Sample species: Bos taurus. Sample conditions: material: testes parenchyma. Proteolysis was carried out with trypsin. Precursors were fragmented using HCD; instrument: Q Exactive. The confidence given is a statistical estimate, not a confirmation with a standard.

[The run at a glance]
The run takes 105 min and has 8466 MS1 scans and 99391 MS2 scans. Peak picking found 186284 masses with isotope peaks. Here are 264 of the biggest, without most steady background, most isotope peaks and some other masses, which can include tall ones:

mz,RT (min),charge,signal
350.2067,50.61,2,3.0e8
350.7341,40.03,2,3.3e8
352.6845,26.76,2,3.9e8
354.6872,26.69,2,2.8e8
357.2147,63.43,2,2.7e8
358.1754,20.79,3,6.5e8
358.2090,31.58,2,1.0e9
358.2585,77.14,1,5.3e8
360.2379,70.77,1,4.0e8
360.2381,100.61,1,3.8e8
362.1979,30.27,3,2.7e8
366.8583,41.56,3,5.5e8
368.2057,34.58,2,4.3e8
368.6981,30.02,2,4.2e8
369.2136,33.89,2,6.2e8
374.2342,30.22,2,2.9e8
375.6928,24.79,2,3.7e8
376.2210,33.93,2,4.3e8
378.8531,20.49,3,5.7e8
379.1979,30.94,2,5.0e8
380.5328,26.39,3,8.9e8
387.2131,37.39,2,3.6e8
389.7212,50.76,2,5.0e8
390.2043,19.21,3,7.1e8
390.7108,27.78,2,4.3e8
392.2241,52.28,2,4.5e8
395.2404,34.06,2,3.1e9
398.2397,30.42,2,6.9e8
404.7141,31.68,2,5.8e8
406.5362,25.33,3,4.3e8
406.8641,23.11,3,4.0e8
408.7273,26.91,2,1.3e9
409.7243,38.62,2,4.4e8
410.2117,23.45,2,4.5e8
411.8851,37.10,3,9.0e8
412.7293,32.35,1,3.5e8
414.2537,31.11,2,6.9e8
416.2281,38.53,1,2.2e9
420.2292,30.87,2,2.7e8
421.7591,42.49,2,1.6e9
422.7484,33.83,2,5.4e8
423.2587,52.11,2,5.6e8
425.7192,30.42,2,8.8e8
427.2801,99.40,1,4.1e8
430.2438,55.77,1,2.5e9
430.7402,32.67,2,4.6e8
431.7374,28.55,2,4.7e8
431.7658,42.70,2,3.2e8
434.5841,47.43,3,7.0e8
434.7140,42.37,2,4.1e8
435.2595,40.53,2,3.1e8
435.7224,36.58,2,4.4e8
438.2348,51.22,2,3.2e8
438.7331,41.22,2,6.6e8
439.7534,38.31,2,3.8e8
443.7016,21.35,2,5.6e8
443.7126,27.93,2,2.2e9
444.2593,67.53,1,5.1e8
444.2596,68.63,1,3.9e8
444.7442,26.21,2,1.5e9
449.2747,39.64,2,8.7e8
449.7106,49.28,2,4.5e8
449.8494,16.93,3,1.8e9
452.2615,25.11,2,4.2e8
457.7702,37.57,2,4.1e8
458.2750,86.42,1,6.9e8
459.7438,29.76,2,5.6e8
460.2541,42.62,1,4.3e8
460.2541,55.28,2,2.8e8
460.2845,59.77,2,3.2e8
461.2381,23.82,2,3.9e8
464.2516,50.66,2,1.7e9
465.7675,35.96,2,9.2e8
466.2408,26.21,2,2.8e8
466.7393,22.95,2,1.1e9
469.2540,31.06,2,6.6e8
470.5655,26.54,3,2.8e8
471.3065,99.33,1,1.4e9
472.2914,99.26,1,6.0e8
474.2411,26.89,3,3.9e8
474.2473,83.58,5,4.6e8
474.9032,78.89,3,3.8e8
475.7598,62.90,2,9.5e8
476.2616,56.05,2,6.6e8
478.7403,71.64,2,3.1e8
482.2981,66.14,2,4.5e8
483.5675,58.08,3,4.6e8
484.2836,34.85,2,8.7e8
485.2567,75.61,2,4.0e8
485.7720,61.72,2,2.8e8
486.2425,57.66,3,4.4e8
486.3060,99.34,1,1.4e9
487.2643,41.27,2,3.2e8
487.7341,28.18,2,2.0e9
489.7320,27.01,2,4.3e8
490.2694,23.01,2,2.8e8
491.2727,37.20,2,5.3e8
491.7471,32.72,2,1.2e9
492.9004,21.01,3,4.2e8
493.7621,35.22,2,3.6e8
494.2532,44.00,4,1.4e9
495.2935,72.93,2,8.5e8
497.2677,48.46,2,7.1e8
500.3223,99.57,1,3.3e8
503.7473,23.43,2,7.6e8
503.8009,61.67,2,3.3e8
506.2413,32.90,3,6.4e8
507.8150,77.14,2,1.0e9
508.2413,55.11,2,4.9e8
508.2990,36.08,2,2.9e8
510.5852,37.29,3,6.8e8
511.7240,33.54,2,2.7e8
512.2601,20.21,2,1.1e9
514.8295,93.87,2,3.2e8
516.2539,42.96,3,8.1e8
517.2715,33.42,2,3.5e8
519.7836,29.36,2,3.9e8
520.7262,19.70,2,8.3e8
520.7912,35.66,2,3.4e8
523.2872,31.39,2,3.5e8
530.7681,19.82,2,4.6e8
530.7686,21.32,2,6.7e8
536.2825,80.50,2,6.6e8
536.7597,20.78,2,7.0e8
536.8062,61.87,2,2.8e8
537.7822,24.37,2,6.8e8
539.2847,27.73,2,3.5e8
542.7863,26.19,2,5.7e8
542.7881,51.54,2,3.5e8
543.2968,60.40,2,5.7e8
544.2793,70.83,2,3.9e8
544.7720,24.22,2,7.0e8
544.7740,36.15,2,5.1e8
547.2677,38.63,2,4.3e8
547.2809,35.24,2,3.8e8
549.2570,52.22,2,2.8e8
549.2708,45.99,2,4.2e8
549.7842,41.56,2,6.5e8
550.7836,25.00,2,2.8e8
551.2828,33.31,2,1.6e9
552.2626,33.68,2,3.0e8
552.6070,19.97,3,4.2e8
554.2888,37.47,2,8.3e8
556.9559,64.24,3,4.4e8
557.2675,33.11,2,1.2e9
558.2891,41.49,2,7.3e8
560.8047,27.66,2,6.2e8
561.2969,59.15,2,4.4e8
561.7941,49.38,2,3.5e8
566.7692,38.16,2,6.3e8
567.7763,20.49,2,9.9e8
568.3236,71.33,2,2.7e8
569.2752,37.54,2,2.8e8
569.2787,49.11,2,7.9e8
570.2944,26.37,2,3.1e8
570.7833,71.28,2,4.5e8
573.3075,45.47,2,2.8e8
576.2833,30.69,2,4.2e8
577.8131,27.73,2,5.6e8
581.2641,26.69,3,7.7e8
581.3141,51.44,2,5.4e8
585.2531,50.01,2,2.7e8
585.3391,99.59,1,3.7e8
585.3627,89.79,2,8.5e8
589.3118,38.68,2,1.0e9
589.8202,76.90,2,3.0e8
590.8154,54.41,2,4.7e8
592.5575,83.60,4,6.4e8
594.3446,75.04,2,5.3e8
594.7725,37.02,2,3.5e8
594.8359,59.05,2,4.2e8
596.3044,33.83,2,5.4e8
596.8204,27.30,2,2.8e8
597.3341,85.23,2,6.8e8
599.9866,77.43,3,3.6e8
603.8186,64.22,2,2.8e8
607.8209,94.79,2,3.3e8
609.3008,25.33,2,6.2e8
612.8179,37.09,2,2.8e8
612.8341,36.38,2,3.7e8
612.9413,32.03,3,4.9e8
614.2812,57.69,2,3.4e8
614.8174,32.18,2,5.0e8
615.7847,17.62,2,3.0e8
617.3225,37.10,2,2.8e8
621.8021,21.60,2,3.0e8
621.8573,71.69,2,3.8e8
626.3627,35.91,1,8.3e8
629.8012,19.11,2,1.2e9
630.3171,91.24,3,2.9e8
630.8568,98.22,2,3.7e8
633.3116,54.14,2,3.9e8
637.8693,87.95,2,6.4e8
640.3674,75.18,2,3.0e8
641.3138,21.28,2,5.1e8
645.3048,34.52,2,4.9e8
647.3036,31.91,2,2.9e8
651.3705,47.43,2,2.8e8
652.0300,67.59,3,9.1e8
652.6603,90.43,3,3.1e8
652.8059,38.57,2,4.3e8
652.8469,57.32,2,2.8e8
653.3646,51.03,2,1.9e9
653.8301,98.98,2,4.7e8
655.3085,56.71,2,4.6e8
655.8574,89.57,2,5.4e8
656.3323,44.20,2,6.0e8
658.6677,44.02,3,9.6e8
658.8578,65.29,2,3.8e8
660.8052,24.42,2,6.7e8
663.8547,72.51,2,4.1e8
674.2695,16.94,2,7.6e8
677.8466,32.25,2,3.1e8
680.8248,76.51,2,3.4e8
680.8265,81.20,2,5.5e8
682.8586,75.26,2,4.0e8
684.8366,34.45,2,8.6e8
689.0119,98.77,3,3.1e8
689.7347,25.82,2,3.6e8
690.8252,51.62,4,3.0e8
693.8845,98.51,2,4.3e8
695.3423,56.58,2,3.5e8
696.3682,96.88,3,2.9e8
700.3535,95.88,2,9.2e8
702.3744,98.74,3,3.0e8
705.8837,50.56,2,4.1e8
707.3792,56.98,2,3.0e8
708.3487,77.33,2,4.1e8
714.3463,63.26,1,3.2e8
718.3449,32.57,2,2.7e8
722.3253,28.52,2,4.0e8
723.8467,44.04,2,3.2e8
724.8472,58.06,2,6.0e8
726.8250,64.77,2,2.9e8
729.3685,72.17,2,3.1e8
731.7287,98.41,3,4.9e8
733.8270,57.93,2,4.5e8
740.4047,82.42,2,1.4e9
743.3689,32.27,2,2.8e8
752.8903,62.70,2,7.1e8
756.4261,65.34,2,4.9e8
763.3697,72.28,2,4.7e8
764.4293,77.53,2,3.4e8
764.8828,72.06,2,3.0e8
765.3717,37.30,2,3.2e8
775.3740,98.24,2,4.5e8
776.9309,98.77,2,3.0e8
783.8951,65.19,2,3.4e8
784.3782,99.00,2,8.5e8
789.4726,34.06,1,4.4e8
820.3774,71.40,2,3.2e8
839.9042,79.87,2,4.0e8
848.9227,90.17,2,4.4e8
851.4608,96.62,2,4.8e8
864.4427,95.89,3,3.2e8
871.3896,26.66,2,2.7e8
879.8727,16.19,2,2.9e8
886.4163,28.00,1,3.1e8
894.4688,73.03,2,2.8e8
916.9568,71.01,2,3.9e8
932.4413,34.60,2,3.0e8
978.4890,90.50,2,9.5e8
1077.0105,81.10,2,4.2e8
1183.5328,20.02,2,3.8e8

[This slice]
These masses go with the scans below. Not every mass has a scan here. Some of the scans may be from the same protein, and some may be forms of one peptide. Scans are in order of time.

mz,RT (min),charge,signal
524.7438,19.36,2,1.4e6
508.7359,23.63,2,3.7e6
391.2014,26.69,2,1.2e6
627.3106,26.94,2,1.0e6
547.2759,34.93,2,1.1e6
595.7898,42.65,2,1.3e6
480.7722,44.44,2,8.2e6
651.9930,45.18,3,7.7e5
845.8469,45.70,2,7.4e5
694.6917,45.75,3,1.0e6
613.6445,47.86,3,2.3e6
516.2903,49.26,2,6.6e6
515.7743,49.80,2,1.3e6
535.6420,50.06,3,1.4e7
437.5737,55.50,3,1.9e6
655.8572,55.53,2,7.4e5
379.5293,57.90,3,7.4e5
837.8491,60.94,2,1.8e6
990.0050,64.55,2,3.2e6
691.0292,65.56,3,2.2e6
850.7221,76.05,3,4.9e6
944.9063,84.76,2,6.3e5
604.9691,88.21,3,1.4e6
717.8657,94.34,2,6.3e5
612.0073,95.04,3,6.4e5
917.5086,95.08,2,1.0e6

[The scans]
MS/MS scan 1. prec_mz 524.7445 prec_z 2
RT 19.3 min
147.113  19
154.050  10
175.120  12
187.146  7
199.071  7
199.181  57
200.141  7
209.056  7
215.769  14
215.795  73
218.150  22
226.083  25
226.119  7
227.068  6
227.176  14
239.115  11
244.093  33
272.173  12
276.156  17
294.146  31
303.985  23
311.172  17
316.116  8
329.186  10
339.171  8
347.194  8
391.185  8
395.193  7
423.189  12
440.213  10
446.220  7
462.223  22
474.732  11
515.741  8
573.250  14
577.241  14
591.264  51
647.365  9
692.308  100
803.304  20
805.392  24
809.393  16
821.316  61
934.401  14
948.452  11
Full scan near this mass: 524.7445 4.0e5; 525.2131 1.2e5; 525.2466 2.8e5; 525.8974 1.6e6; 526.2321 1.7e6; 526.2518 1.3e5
Call: ENITEDEAK [99%]
Protein: BRO1 domain-containing protein BROX (BROX, A0AAA9S9F0)
Fragment annotation: y1 147.11; y2 218.15; y3 347.19; y4 462.22; y5 591.26; y6 692.31; y7 805.39; b2 244.09; y2-H2O 200.14; y5-H2O 573.25; b2-H2O 226.08; b2-NH3 227.07; b3-H2O 339.17; b4-H2O 440.21; a3 329.19; prec-H2O²⁺ 515.74; int. DEA 316.12

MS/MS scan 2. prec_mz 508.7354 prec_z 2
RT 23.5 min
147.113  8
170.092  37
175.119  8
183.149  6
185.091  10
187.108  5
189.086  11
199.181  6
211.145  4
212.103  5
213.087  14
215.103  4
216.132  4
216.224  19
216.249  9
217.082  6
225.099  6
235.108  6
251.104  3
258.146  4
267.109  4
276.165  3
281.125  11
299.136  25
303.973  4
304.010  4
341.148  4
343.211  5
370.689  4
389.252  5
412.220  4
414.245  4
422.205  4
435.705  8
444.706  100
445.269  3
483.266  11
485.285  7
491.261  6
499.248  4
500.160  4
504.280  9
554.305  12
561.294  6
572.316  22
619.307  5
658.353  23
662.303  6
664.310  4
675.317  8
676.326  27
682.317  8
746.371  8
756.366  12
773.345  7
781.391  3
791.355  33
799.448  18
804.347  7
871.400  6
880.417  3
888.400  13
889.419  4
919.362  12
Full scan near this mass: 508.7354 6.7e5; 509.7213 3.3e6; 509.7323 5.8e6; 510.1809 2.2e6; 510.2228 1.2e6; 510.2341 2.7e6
Call: GAPDGDDLTR [99%]
Protein: Elastin microfibril interfacer 3 (EMILIN3, F1N2E4)
Fragment annotation: y1 175.12; y2 276.17; y3 389.25; y4 504.28; y5 619.31; y6 676.33; y7 791.36; y8 888.40; y8²⁺ 444.71; b4 341.15; y7-H2O 773.35; y8-H2O²⁺ 435.71; int. PDGDD 500.16

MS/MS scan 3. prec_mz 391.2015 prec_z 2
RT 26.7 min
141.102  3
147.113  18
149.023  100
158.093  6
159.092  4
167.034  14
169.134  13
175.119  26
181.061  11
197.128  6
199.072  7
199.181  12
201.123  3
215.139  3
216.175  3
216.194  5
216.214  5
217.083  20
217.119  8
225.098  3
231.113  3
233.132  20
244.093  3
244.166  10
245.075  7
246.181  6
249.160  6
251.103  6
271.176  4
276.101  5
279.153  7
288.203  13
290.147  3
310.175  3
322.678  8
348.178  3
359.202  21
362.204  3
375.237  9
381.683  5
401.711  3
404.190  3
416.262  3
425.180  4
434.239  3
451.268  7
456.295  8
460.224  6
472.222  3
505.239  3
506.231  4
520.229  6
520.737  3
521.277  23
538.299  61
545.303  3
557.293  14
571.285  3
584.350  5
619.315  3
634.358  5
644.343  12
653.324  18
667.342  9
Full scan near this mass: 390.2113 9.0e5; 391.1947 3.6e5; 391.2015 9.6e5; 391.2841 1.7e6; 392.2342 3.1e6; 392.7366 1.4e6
Call: M[+15.9949]ISGMVK [90%]
Protein: Lysine--tRNA ligase (KARS1, F1MMK8)
Fragment annotation: y1 147.11; y2 246.18; y4 434.24; y5 521.28; y6 634.36; b2-CH4SO 197.13; b5-CH4SO 472.22; a2 233.13; prec-CH4SO²⁺ 359.20

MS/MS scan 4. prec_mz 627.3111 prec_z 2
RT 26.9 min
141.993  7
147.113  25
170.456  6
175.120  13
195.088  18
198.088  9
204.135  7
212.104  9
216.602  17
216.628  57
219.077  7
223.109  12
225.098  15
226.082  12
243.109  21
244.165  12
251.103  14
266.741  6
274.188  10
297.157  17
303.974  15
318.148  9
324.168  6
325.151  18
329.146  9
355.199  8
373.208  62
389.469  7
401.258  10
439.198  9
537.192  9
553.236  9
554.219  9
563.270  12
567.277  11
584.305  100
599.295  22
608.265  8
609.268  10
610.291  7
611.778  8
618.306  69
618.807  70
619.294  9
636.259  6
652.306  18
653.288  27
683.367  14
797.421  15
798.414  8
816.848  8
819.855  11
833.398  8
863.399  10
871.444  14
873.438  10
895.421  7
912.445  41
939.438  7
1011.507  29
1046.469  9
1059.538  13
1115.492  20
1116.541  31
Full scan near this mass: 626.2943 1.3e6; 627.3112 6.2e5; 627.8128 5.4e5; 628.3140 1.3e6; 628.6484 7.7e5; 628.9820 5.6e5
Call: QNVDNVPNPEK [99%]
Protein: SR-related CTD associated factor 8 (SCAF8, A0AAA9T6R9)
Fragment annotation: y1 147.11; y3 373.21; y5 584.31; y6 683.37; y7 797.42; y8 912.45; y9 1011.51; y10²⁺ 563.27; b2 243.11; y3-H2O 355.20; y5-NH3 567.28; y8-NH3 895.42; b2-H2O 225.10; b2-NH3 226.08; b3-H2O 324.17; b3-NH3 325.15; b4-H2O 439.20; b5-H2O 553.24; b5-NH3 554.22; b6-H2O 652.31; b6-NH3 653.29; b8-H2O 863.40; prec-H2O²⁺ 618.31; prec-NH3²⁺ 618.81; int. PN 212.10; int. NVD 329.15

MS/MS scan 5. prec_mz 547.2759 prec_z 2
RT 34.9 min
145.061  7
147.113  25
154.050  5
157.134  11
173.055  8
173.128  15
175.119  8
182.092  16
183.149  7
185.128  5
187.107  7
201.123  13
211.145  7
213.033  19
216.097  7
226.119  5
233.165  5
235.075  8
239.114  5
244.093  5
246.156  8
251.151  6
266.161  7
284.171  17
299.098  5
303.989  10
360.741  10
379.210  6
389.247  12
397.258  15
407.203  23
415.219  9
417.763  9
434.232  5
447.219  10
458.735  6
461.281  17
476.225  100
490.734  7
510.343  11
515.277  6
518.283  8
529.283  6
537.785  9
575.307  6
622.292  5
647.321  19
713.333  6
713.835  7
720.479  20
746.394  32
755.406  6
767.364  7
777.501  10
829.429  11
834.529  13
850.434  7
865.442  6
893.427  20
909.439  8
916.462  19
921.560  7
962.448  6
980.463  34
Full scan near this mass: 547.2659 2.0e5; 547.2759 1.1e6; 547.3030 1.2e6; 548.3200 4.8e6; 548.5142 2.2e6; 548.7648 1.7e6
Call: ISM[+15.9949]VEELEK [99%]
Protein: Lysine--tRNA ligase (KARS1, F1MMK8)
Fragment annotation: y1 147.11; y4 518.28; y5 647.32; y6 746.39; y7 893.43; y8 980.46; y8²⁺ 490.73; b2 201.12; y7-CH4SO 829.43; y8-CH4SO 916.46; y8-H2O 962.45; y8-CH4SO²⁺ 458.74; a2 173.13; prec-CH4SO²⁺ 515.28
Another precursor seems to contribute: GDSGGPLIIHK (2+), giving b2 173.06; y2 284.17; y3 397.26; y4 510.34; y6 720.48; y7 777.50

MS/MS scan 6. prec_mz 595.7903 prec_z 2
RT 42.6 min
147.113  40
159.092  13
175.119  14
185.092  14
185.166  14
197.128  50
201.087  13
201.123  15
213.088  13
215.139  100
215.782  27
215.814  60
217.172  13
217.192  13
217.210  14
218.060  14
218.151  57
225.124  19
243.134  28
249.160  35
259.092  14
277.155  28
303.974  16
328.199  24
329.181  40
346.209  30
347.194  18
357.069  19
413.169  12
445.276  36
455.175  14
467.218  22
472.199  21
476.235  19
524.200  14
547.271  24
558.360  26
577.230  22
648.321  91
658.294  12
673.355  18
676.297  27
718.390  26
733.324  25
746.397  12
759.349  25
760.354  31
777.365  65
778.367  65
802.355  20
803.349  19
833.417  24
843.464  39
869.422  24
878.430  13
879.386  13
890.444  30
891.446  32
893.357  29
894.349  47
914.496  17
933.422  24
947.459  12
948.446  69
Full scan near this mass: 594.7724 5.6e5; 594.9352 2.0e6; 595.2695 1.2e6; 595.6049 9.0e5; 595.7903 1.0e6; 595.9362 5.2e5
Call: EIDDC[+57.0215]LVQAK [99%]
Protein: Receptor expression-enhancing protein (REEP1, A0AAA9TLS9)
Fragment annotation: y1 147.11; y2 218.15; y3 346.21; y4 445.28; y5 558.36; y6 718.39; y7 833.42; y8 948.45; b2 243.13; y2-NH3 201.12; y3-H2O 328.20; y3-NH3 329.18; b2-H2O 225.12; b4-H2O 455.18; a2 215.14
Another precursor seems to contribute: KMDDSVGC[+57.0215]LETAEEAK (3+), giving y3 347.19; y4 476.24; y5 547.27; b5 577.23; y6 648.32; b6 676.30; y7 777.37; y8 890.44

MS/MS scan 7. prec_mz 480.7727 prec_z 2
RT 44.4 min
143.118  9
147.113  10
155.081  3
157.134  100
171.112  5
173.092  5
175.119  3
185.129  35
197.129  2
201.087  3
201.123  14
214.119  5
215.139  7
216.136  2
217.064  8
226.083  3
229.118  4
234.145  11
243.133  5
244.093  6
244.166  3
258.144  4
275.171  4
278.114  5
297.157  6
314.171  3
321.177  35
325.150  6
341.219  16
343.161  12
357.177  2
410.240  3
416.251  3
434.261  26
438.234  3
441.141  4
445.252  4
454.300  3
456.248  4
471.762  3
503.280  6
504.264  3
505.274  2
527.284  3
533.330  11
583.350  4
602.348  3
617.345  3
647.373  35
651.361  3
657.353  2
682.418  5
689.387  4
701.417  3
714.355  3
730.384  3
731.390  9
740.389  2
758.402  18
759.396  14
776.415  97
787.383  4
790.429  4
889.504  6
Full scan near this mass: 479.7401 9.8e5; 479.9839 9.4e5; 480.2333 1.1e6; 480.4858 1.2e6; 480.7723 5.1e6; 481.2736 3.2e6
Call: ALENVLSSK [99%]
Protein: NADH dehydrogenase [ubiquinone] 1 alpha subcomplex subunit 2 (NDUFA2, Q02370)
Fragment annotation: y1 147.11; y2 234.15; y3 321.18; y4 434.26; y5 533.33; y6 647.37; y7 776.42; y8 889.50; y8²⁺ 445.25; b2 185.13; b3 314.17; b5 527.28; y2-H2O 216.14; y4-H2O 416.25; y7-H2O 758.40; y7-NH3 759.40; a2 157.13; prec-H2O²⁺ 471.76; int. LS 201.12; int. NV 214.12; int. LE-CO 215.14; int. EN-H2O 226.08; int. LE 243.13; int. EN 244.09; int. ENV-H2O 325.15; int. ENV 343.16; int. LEN 357.18; int. LENV 456.25

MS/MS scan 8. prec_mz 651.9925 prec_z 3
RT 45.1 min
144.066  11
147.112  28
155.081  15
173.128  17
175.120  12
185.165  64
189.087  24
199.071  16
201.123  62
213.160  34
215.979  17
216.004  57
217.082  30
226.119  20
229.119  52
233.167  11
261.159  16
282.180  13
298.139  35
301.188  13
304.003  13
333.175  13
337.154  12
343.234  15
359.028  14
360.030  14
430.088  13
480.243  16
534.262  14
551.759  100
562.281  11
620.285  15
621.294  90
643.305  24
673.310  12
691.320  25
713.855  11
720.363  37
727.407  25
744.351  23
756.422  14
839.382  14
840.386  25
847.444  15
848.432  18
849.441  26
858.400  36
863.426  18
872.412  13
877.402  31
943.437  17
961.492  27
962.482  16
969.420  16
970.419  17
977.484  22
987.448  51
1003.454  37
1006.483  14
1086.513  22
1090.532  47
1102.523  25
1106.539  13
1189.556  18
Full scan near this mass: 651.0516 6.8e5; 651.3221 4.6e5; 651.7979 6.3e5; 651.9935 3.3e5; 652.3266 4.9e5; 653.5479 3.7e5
Call: VEAEVHAIQEQVSSQGSR [99%]
Protein: Elastin microfibril interfacer 3 (EMILIN3, F1N2E4)
Fragment annotation: y1 175.12; y5 534.26; y6 621.29; y7 720.36; y8 848.43; y9 977.48; y13²⁺ 713.86; y16²⁺ 863.43; b2 229.12; b8 849.44; b10 1106.54; b9-H2O²⁺ 480.24; a2 201.12

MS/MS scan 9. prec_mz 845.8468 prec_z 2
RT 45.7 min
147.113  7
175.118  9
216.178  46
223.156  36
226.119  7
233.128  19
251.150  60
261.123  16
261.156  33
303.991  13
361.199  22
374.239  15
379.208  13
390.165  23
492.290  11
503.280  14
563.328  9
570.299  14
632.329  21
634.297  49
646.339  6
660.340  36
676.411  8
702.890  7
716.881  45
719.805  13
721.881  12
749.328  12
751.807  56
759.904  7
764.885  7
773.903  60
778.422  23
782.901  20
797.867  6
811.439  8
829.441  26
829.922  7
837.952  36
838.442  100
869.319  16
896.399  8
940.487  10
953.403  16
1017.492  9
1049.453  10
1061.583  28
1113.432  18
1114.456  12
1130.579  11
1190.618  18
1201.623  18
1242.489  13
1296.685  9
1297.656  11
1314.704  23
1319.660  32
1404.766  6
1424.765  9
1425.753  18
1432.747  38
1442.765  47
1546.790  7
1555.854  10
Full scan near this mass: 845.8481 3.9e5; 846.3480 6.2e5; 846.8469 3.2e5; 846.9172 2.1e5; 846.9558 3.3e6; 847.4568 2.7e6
Call: TSPYEC[+57.0215]GFDPM[+15.9949]GSAR [90%]
Protein: NADH-ubiquinone oxidoreductase chain 3 (MT-ND3, P03898)
Fragment annotation: y1 175.12; y6 634.30; y7 749.33; y8 896.40; y9 953.40; y10 1113.43; y11 1242.49; y13²⁺ 751.81; y6-CH4SO 570.30; y10-CH4SO 1049.45; y13-CH4SO²⁺ 719.81

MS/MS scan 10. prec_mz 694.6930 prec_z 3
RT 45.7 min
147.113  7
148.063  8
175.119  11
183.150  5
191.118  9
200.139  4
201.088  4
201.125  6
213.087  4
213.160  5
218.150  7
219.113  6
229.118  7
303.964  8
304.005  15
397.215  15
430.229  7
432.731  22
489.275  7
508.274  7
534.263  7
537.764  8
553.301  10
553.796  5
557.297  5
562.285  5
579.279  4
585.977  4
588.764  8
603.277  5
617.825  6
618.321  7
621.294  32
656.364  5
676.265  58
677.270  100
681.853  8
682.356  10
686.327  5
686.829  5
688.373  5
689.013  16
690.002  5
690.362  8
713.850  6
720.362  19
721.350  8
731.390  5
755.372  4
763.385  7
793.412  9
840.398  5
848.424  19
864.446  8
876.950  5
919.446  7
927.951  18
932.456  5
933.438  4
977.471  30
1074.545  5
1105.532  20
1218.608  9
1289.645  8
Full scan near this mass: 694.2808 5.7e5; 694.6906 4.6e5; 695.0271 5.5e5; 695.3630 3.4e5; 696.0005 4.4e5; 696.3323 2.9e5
Compared with scan 8, the neutral mass is about 128.10 Da heavier. Shared peaks include that scan's y1, y5, y6, y7, y8, y9 and y13²⁺.
Call: KVEAEVHAIQEQVSSQGSR [99%]
Protein: Elastin microfibril interfacer 3 (EMILIN3, F1N2E4)
Fragment annotation: y1 175.12; y5 534.26; y6 621.29; y7 720.36; y8 848.42; y9 977.47; y10 1105.53; y11 1218.61; y12 1289.65; y13²⁺ 713.85; y14²⁺ 763.39; y17²⁺ 927.95; b5 557.30; b6 656.36; b7 793.41; b7²⁺ 397.22; b8 864.45; b8²⁺ 432.73; b9²⁺ 489.28; b10²⁺ 553.30; b11²⁺ 617.83; b12²⁺ 681.85; b13²⁺ 731.39; y6-H2O 603.28; y17-NH3²⁺ 919.45; prec-NH3³⁺ 689.01; int. EA 201.09; int. VE-CO 201.13; int. VE 229.12; b11²⁺ isotope 618.32; b12²⁺ isotope 682.36

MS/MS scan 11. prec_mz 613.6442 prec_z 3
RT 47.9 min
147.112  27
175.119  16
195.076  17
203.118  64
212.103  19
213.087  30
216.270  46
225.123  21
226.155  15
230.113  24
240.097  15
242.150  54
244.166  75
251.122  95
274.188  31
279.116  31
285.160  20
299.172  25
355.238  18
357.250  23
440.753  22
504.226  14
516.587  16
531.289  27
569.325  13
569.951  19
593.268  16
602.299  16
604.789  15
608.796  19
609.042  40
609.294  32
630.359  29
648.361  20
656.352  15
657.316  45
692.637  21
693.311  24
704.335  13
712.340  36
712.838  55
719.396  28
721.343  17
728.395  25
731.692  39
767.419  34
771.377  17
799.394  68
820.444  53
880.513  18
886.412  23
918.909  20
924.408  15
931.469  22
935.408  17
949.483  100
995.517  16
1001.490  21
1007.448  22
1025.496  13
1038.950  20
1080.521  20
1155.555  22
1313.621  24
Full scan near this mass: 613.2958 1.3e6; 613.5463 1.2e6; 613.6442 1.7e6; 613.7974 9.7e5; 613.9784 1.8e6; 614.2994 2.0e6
Call: LQGVQSAC[+57.0215]DLHVQEVR [99%]
Protein: Elastin microfibril interfacer 3 (EMILIN3, F1N2E4)
Fragment annotation: y1 175.12; y2 274.19; y4 531.29; y5 630.36; y6 767.42; y7²⁺ 440.75; y8 995.52; y9 1155.56; y11 1313.62; y11²⁺ 657.32; y12²⁺ 721.34; y14²⁺ 799.39; b2 242.15; b3 299.17; y10-H2O²⁺ 604.79; y12-H2O²⁺ 712.34; y12-NH3²⁺ 712.84; b2-NH3 225.12
Another precursor seems to contribute: FMETATESLAK (2+), giving y1 147.11; b2 279.12; y7 719.40; y8 820.44; y9 949.48; y10 1080.52

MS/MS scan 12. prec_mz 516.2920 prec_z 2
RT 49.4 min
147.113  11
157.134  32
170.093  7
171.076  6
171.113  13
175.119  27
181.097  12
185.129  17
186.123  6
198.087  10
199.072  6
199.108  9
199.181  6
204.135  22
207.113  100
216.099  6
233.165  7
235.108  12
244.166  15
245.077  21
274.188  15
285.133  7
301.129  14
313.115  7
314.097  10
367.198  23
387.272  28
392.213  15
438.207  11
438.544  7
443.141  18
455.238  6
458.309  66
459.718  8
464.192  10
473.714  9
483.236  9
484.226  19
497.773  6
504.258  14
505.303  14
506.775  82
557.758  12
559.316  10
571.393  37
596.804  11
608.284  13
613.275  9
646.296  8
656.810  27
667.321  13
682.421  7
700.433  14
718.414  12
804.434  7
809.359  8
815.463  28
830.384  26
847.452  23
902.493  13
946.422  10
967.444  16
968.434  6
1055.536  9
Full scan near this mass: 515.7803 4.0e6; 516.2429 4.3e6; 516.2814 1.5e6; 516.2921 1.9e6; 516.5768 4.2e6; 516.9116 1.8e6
Compared with scan 7, this peptide measures about 71.04 Da heavier. The peaks in common include scan 7's b2. Shifted by that mass: scan 7's y3 to 392.21 (y4 here), y4 to 505.30 (y5 here), y6 to 718.41 (y7 here), y7 to 847.45 (y8 here).
Call: ALENVLSSKA [90%]
Protein: NADH dehydrogenase [ubiquinone] 1 alpha subcomplex subunit 2 (NDUFA2, Q02370)
Fragment annotation: y4 392.21; y5 505.30; y7 718.41; y8 847.45; b2 185.13; a2 157.13
Another precursor seems to contribute: QSDELALVR (2+), giving y1 175.12; b2 216.10; y2 274.19; y3 387.27; y4 458.31; y5 571.39; y6 700.43; y7 815.46; y8 902.49

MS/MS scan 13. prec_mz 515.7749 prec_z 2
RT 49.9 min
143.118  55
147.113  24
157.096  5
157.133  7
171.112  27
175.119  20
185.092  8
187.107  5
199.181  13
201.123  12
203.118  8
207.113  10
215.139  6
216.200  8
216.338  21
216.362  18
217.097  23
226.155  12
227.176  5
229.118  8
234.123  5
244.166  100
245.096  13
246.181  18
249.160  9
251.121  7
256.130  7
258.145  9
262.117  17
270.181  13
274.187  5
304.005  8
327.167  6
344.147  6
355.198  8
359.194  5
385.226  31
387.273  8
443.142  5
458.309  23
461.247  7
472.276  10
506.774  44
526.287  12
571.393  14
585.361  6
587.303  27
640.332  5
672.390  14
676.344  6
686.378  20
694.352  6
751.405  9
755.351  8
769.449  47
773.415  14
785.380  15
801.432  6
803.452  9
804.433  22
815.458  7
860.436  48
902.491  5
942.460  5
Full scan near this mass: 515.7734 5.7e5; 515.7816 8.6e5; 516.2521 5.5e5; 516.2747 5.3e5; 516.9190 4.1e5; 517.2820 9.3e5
Call: GLSSVLDDPK [98%]
Protein: dipeptidyl-peptidase IV (DPP9, A0AAA9TPR5)
Fragment annotation: y1 147.11; y2 244.17; y3 359.19; y5 587.30; y6 686.38; y8 860.44; b2 171.11; b3 258.15; y2-H2O 226.16; b4-H2O 327.17; a2 143.12; prec-H2O²⁺ 506.77; int. LDD 344.15
Another precursor seems to contribute: QSDELALVR (2+), giving y1 175.12; y2 274.19; y3 387.27; y4 458.31; y5 571.39; y7 815.46; y8 902.49

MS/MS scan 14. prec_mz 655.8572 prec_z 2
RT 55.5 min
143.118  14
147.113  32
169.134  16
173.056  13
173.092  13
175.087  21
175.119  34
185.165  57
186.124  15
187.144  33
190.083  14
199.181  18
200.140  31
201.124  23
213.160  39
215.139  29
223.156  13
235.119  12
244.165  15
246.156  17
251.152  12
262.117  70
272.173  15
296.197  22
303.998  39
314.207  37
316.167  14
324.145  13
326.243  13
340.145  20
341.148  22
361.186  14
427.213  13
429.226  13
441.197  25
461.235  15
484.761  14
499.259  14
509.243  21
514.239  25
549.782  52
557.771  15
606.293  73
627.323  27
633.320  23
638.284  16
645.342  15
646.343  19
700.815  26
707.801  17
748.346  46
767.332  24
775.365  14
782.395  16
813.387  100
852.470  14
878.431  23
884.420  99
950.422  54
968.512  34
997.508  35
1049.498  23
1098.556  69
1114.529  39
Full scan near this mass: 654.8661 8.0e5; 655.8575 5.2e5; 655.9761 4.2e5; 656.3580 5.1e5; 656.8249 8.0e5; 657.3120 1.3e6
Call: LVTLAGELSHDR [99%]
Protein: Elastin microfibril interfacer 3 (EMILIN3, F1N2E4)
Fragment annotation: y1 175.12; y4 514.24; y5 627.32; y7 813.39; y8 884.42; y9 997.51; y9²⁺ 499.26; y10 1098.56; y10²⁺ 549.78; b2 213.16; b3 314.21; b3-H2O 296.20; a2 185.17

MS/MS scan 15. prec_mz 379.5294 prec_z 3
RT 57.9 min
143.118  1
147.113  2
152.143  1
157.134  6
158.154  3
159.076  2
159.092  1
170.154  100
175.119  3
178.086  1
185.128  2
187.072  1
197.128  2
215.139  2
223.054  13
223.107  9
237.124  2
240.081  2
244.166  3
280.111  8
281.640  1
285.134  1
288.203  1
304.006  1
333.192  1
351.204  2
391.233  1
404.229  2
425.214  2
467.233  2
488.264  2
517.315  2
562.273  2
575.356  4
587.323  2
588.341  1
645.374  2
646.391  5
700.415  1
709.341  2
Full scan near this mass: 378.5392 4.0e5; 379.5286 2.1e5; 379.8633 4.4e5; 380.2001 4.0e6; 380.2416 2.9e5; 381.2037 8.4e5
Call: SYDALVHFGK [90%]
Protein: Receptor expression-enhancing protein (REEP1, A0AAA9TLS9)
Fragment annotation: y1 147.11; y3 351.20; y4 488.26; y5 587.32; y6 700.42; b8²⁺ 467.23; y3-H2O 333.19; a2 223.11

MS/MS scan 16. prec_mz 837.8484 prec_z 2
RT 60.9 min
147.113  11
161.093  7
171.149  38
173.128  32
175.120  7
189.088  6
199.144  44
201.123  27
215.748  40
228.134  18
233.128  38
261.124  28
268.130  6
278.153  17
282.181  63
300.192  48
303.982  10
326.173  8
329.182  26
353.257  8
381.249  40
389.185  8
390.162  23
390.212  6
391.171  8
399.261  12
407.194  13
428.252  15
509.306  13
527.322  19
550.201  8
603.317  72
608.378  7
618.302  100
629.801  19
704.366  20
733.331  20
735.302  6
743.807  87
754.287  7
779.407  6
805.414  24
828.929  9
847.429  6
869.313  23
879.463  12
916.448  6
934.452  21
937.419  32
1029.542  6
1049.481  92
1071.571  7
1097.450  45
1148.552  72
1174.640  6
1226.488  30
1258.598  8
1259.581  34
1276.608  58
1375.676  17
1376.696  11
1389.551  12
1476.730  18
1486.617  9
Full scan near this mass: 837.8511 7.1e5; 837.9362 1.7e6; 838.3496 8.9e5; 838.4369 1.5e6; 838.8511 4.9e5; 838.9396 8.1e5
Against scan 9, the neutral mass is about 16.00 Da lighter. Recurring here: that scan's y1. Moved by the same mass: that scan's y6 to 618.30, y7 to 733.33, y9 to 937.42, y10 to 1097.45, y11 to 1226.49.
Call: TSPYEC[+57.0215]GFDPMGSAR [99%]
Protein: NADH-ubiquinone oxidoreductase chain 3 (MT-ND3, P03898)
Fragment annotation: y1 175.12; y4 390.21; y6 618.30; y7 733.33; y9 937.42; y10 1097.45; y11 1226.49; y12 1389.55; y13 1486.62; y13²⁺ 743.81; b2 189.09; y13-NH3²⁺ 735.30; b3-H2O 268.13; a2 161.09; int. PYEC[+57.0215] 550.20; int. PYEC[+57.0215]GF 754.29
Another precursor seems to contribute: VVTVQVDETTPVEMK (2+), giving y1 147.11; b2 199.14; y2 278.15; b3 300.19; b4 399.26; y3 407.19; b5 527.32; y5 603.32; y6 704.37; y7 805.41; y8 934.45; y9 1049.48; y10 1148.55; y11 1276.61; y12 1375.68; y13 1476.73

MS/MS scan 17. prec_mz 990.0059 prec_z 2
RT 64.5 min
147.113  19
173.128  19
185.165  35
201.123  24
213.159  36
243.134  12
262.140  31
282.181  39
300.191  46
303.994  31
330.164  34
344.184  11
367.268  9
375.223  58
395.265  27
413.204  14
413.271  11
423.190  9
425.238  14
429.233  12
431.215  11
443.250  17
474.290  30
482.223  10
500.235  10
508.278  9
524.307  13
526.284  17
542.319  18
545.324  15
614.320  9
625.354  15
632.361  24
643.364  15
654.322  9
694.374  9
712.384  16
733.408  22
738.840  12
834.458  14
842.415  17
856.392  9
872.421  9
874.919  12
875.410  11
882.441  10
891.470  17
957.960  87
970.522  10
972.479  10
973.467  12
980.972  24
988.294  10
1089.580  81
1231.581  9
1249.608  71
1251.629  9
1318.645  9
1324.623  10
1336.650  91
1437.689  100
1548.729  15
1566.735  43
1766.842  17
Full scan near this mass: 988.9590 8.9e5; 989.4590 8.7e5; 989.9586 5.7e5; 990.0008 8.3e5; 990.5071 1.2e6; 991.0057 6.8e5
Call: LVSLETSC[+57.0215]TPGTTSAVLDK [99%]
Protein: Elastin microfibril interfacer 3 (EMILIN3, F1N2E4)
Fragment annotation: y1 147.11; y2 262.14; y3 375.22; y4 474.29; y5 545.32; y6 632.36; y7 733.41; y8 834.46; y9 891.47; y11 1089.58; y12 1249.61; y13 1336.65; y14 1437.69; y15 1566.74; y17 1766.84; b2 213.16; b3 300.19; b4 413.27; b5 542.32; b6 643.36; y10-H2O 970.52; y12-H2O 1231.58; y13-H2O 1318.65; y15-H2O 1548.73; y17-H2O²⁺ 874.92; y17-NH3²⁺ 875.41; b3-H2O 282.18; b4-H2O 395.27; b5-H2O 524.31; b6-H2O 625.35; b7-H2O 712.38; b8-H2O 872.42; b9-H2O 973.47; a2 185.17; int. SL-CO 173.13; int. SL 201.12; int. LE 243.13; int. SLE 330.16; int. LET 344.18; int. VSLE 429.23; int. SLET 431.22

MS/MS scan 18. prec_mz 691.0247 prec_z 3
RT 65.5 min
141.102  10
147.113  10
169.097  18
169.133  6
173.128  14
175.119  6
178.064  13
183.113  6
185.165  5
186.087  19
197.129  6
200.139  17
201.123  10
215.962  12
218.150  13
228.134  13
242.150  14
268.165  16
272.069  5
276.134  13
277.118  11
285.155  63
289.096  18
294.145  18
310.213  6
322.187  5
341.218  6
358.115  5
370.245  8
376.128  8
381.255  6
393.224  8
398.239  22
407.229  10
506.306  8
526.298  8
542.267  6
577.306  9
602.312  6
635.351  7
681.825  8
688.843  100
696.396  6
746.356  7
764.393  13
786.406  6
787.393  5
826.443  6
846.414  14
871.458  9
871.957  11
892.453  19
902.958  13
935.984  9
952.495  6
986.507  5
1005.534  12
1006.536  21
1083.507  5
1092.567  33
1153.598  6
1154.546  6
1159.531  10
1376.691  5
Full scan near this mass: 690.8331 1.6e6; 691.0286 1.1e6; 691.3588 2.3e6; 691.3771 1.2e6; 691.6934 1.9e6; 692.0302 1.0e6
Call: VTEGLTDVILYHQPDDKK [80%]; or NIGFSHLHQRSASEIAFR isolated at M+1 [10%]
Different peptides fit this precursor.
Protein: Synaptotagmin binding cytoplasmic RNA interacting protein (SYNCRIP, A0ABI0NNB0), if the peptide is right
Fragment annotation (top candidate): y1 147.11; y5 602.31; y13²⁺ 786.41; y15²⁺ 871.46; y16²⁺ 935.98; y17²⁺ 986.51; b2 201.12; b2-H2O 183.11; a2 173.13; y15²⁺ isotope 871.96

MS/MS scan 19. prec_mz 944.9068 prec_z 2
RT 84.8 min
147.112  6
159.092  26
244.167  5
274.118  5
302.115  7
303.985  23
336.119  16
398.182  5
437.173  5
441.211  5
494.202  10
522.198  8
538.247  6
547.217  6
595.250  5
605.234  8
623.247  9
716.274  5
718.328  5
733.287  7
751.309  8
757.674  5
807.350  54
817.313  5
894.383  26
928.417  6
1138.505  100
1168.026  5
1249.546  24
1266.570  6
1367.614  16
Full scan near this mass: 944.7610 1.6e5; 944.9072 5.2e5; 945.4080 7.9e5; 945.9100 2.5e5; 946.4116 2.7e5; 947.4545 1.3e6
Call: GYDWTQPFSPGDDEFK [99%]
Protein: dipeptidyl-peptidase IV (DPP9, A0AAA9TPR5)
Fragment annotation: y1 147.11; y4 538.25; y7 807.35; y8 894.38; y10 1138.51; y11 1266.57; y12 1367.61; b3 336.12; b4 522.20; b5 623.25; b6 751.31; y11-NH3 1249.55; b5-H2O 605.23; b6-H2O 733.29; a4 494.20; a5 595.25; int. DW-CO 274.12; int. DW 302.12; immonium W 159.09

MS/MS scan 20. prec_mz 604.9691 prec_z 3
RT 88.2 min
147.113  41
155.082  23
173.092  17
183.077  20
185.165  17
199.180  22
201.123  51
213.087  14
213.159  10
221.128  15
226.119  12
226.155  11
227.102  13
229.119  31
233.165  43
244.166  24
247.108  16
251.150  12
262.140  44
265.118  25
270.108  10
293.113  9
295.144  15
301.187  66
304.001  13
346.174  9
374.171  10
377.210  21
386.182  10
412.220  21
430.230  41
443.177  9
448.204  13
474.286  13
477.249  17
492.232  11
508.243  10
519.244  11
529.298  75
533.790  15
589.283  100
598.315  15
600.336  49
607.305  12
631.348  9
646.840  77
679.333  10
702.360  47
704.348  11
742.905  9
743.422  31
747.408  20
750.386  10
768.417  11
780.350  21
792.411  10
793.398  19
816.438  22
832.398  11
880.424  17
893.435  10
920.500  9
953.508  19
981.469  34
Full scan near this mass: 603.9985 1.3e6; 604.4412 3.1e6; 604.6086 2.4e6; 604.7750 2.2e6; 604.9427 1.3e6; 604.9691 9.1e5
Call: EYVEPELHINDLWR [99%]
Protein: Transcription elongation factor SPT6 (SUPT6H, A0A3Q1LVF3)
Fragment annotation: y3 474.29; y6 816.44; y7 953.51; y7²⁺ 477.25; y8²⁺ 533.79; y9²⁺ 598.32; y10²⁺ 646.84; b2 293.11; y11-H2O²⁺ 702.36; b3-H2O 374.17; a2 265.12

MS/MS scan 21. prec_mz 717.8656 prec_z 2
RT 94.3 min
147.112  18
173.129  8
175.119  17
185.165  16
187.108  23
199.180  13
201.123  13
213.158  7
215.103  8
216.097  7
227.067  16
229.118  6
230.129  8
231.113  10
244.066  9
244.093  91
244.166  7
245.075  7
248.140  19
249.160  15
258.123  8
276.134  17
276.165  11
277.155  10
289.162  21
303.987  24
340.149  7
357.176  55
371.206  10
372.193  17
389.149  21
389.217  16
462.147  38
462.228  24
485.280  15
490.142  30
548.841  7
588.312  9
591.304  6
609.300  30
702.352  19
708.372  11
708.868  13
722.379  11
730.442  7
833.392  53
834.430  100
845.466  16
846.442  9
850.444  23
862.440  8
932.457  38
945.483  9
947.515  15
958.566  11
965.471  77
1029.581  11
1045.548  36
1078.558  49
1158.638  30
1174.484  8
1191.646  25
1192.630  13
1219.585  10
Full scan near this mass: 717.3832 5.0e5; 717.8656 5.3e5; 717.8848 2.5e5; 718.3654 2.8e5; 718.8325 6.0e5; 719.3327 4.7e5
Call: DQLIDQLFGETR [99%]
Protein: Huntingtin-interacting protein 1 (HIP1, F1MWF0)
Fragment annotation: y1 175.12; y2 276.17; y4 462.23; y5 609.30; y6 722.38; y7 850.44; y8 965.47; y9 1078.56; y10 1191.65; b2 244.09; b3 357.18; b2-NH3 227.07; b3-NH3 340.15; a2 216.10; prec-H2O²⁺ 708.87; int. QLF 389.22

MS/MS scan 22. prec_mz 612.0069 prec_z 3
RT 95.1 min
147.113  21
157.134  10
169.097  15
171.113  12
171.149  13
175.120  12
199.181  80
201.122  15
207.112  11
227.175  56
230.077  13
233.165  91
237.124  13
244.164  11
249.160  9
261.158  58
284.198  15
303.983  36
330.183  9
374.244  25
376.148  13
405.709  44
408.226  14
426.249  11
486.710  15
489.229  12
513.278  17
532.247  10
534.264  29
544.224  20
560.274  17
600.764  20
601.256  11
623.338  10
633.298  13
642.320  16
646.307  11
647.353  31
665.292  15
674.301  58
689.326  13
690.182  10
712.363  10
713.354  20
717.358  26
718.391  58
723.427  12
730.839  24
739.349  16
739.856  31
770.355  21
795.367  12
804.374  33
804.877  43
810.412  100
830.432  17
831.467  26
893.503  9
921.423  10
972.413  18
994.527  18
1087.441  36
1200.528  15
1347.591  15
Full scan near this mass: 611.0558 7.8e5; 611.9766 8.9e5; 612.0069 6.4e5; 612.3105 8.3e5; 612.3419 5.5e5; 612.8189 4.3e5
Call: LGLLAAGLDSLPAESPGPR [90%]
Protein: Elastin microfibril interfacer 3 (EMILIN3, F1N2E4)
Fragment annotation: y1 175.12; y4 426.25; y5 513.28; y6 642.32; y7 713.35; y8 810.41; y8²⁺ 405.71; b2 171.11; b3 284.20; b10-H2O 893.50
Another precursor seems to contribute: ILFIFIDSDHTDNQR (3+), giving b2 227.18; b3 374.24; y4 532.25; y5 633.30; y6 770.36; y8 972.41; y9 1087.44; y10 1200.53; y11 1347.59

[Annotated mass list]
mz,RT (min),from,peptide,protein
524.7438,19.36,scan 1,ENITEDEAK,BROX
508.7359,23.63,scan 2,GAPDGDDLTR,EMILIN3
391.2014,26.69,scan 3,M[+15.9949]ISGMVK,KARS1
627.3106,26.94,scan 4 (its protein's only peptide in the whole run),QNVDNVPNPEK,SCAF8 (rests on one peptide)
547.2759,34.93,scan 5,ISM[+15.9949]VEELEK,KARS1
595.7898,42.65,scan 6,EIDDC[+57.0215]LVQAK,REEP1
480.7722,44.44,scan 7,ALENVLSSK,NDUFA2
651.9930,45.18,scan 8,VEAEVHAIQEQVSSQGSR,EMILIN3
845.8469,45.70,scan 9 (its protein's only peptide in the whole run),TSPYEC[+57.0215]GFDPM[+15.9949]GSAR,MT-ND3 (rests on one peptide)
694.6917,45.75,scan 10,KVEAEVHAIQEQVSSQGSR,EMILIN3
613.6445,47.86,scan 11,LQGVQSAC[+57.0215]DLHVQEVR,EMILIN3
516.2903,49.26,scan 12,ALENVLSSKA,NDUFA2
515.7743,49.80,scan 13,GLSSVLDDPK,DPP9
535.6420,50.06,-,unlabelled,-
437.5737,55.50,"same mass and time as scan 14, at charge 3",LVTLAGELSHDR,EMILIN3
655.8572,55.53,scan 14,LVTLAGELSHDR,EMILIN3
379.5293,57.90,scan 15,SYDALVHFGK,REEP1
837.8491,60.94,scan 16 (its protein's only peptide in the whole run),TSPYEC[+57.0215]GFDPMGSAR,MT-ND3 (rests on one peptide)
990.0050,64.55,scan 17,LVSLETSC[+57.0215]TPGTTSAVLDK,EMILIN3
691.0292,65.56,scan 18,VTEGLTDVILYHQPDDKK (uncertain),"SYNCRIP, if the peptide is right"
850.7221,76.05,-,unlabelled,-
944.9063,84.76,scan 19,GYDWTQPFSPGDDEFK,DPP9
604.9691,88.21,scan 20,EYVEPELHINDLWR,SUPT6H
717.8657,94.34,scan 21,DQLIDQLFGETR,HIP1
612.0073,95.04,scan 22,LGLLAAGLDSLPAESPGPR,EMILIN3
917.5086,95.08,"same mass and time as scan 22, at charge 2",LGLLAAGLDSLPAESPGPR,EMILIN3

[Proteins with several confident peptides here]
- Scans 2, 8, 10, 11, 14, 17 and 22: 7 peptides of Elastin microfibril interfacer 3 (EMILIN3, F1N2E4). These scans cover residues 447-462, 537-546, 605-616, 638-656, 749-767 and 827-845 of its 890 residues.
- Scans 3 and 5: 2 peptides of Lysine--tRNA ligase (KARS1, F1MMK8). These scans cover residues 537-543 and 574-582 of its 777 residues.
- Scans 6 and 15: 2 peptides of Receptor expression-enhancing protein (REEP1, A0AAA9TLS9). These scans cover residues 102-111 and 114-123 of its 284 residues.
- Scans 7 and 12: 2 peptides of NADH dehydrogenase [ubiquinone] 1 alpha subcomplex subunit 2 (NDUFA2, Q02370). These scans cover residues 90-99 of its 99 residues.
- Scans 13 and 19: 2 peptides of dipeptidyl-peptidase IV (DPP9, A0AAA9TPR5). These scans cover residues 287-296 and 524-539 of its 922 residues.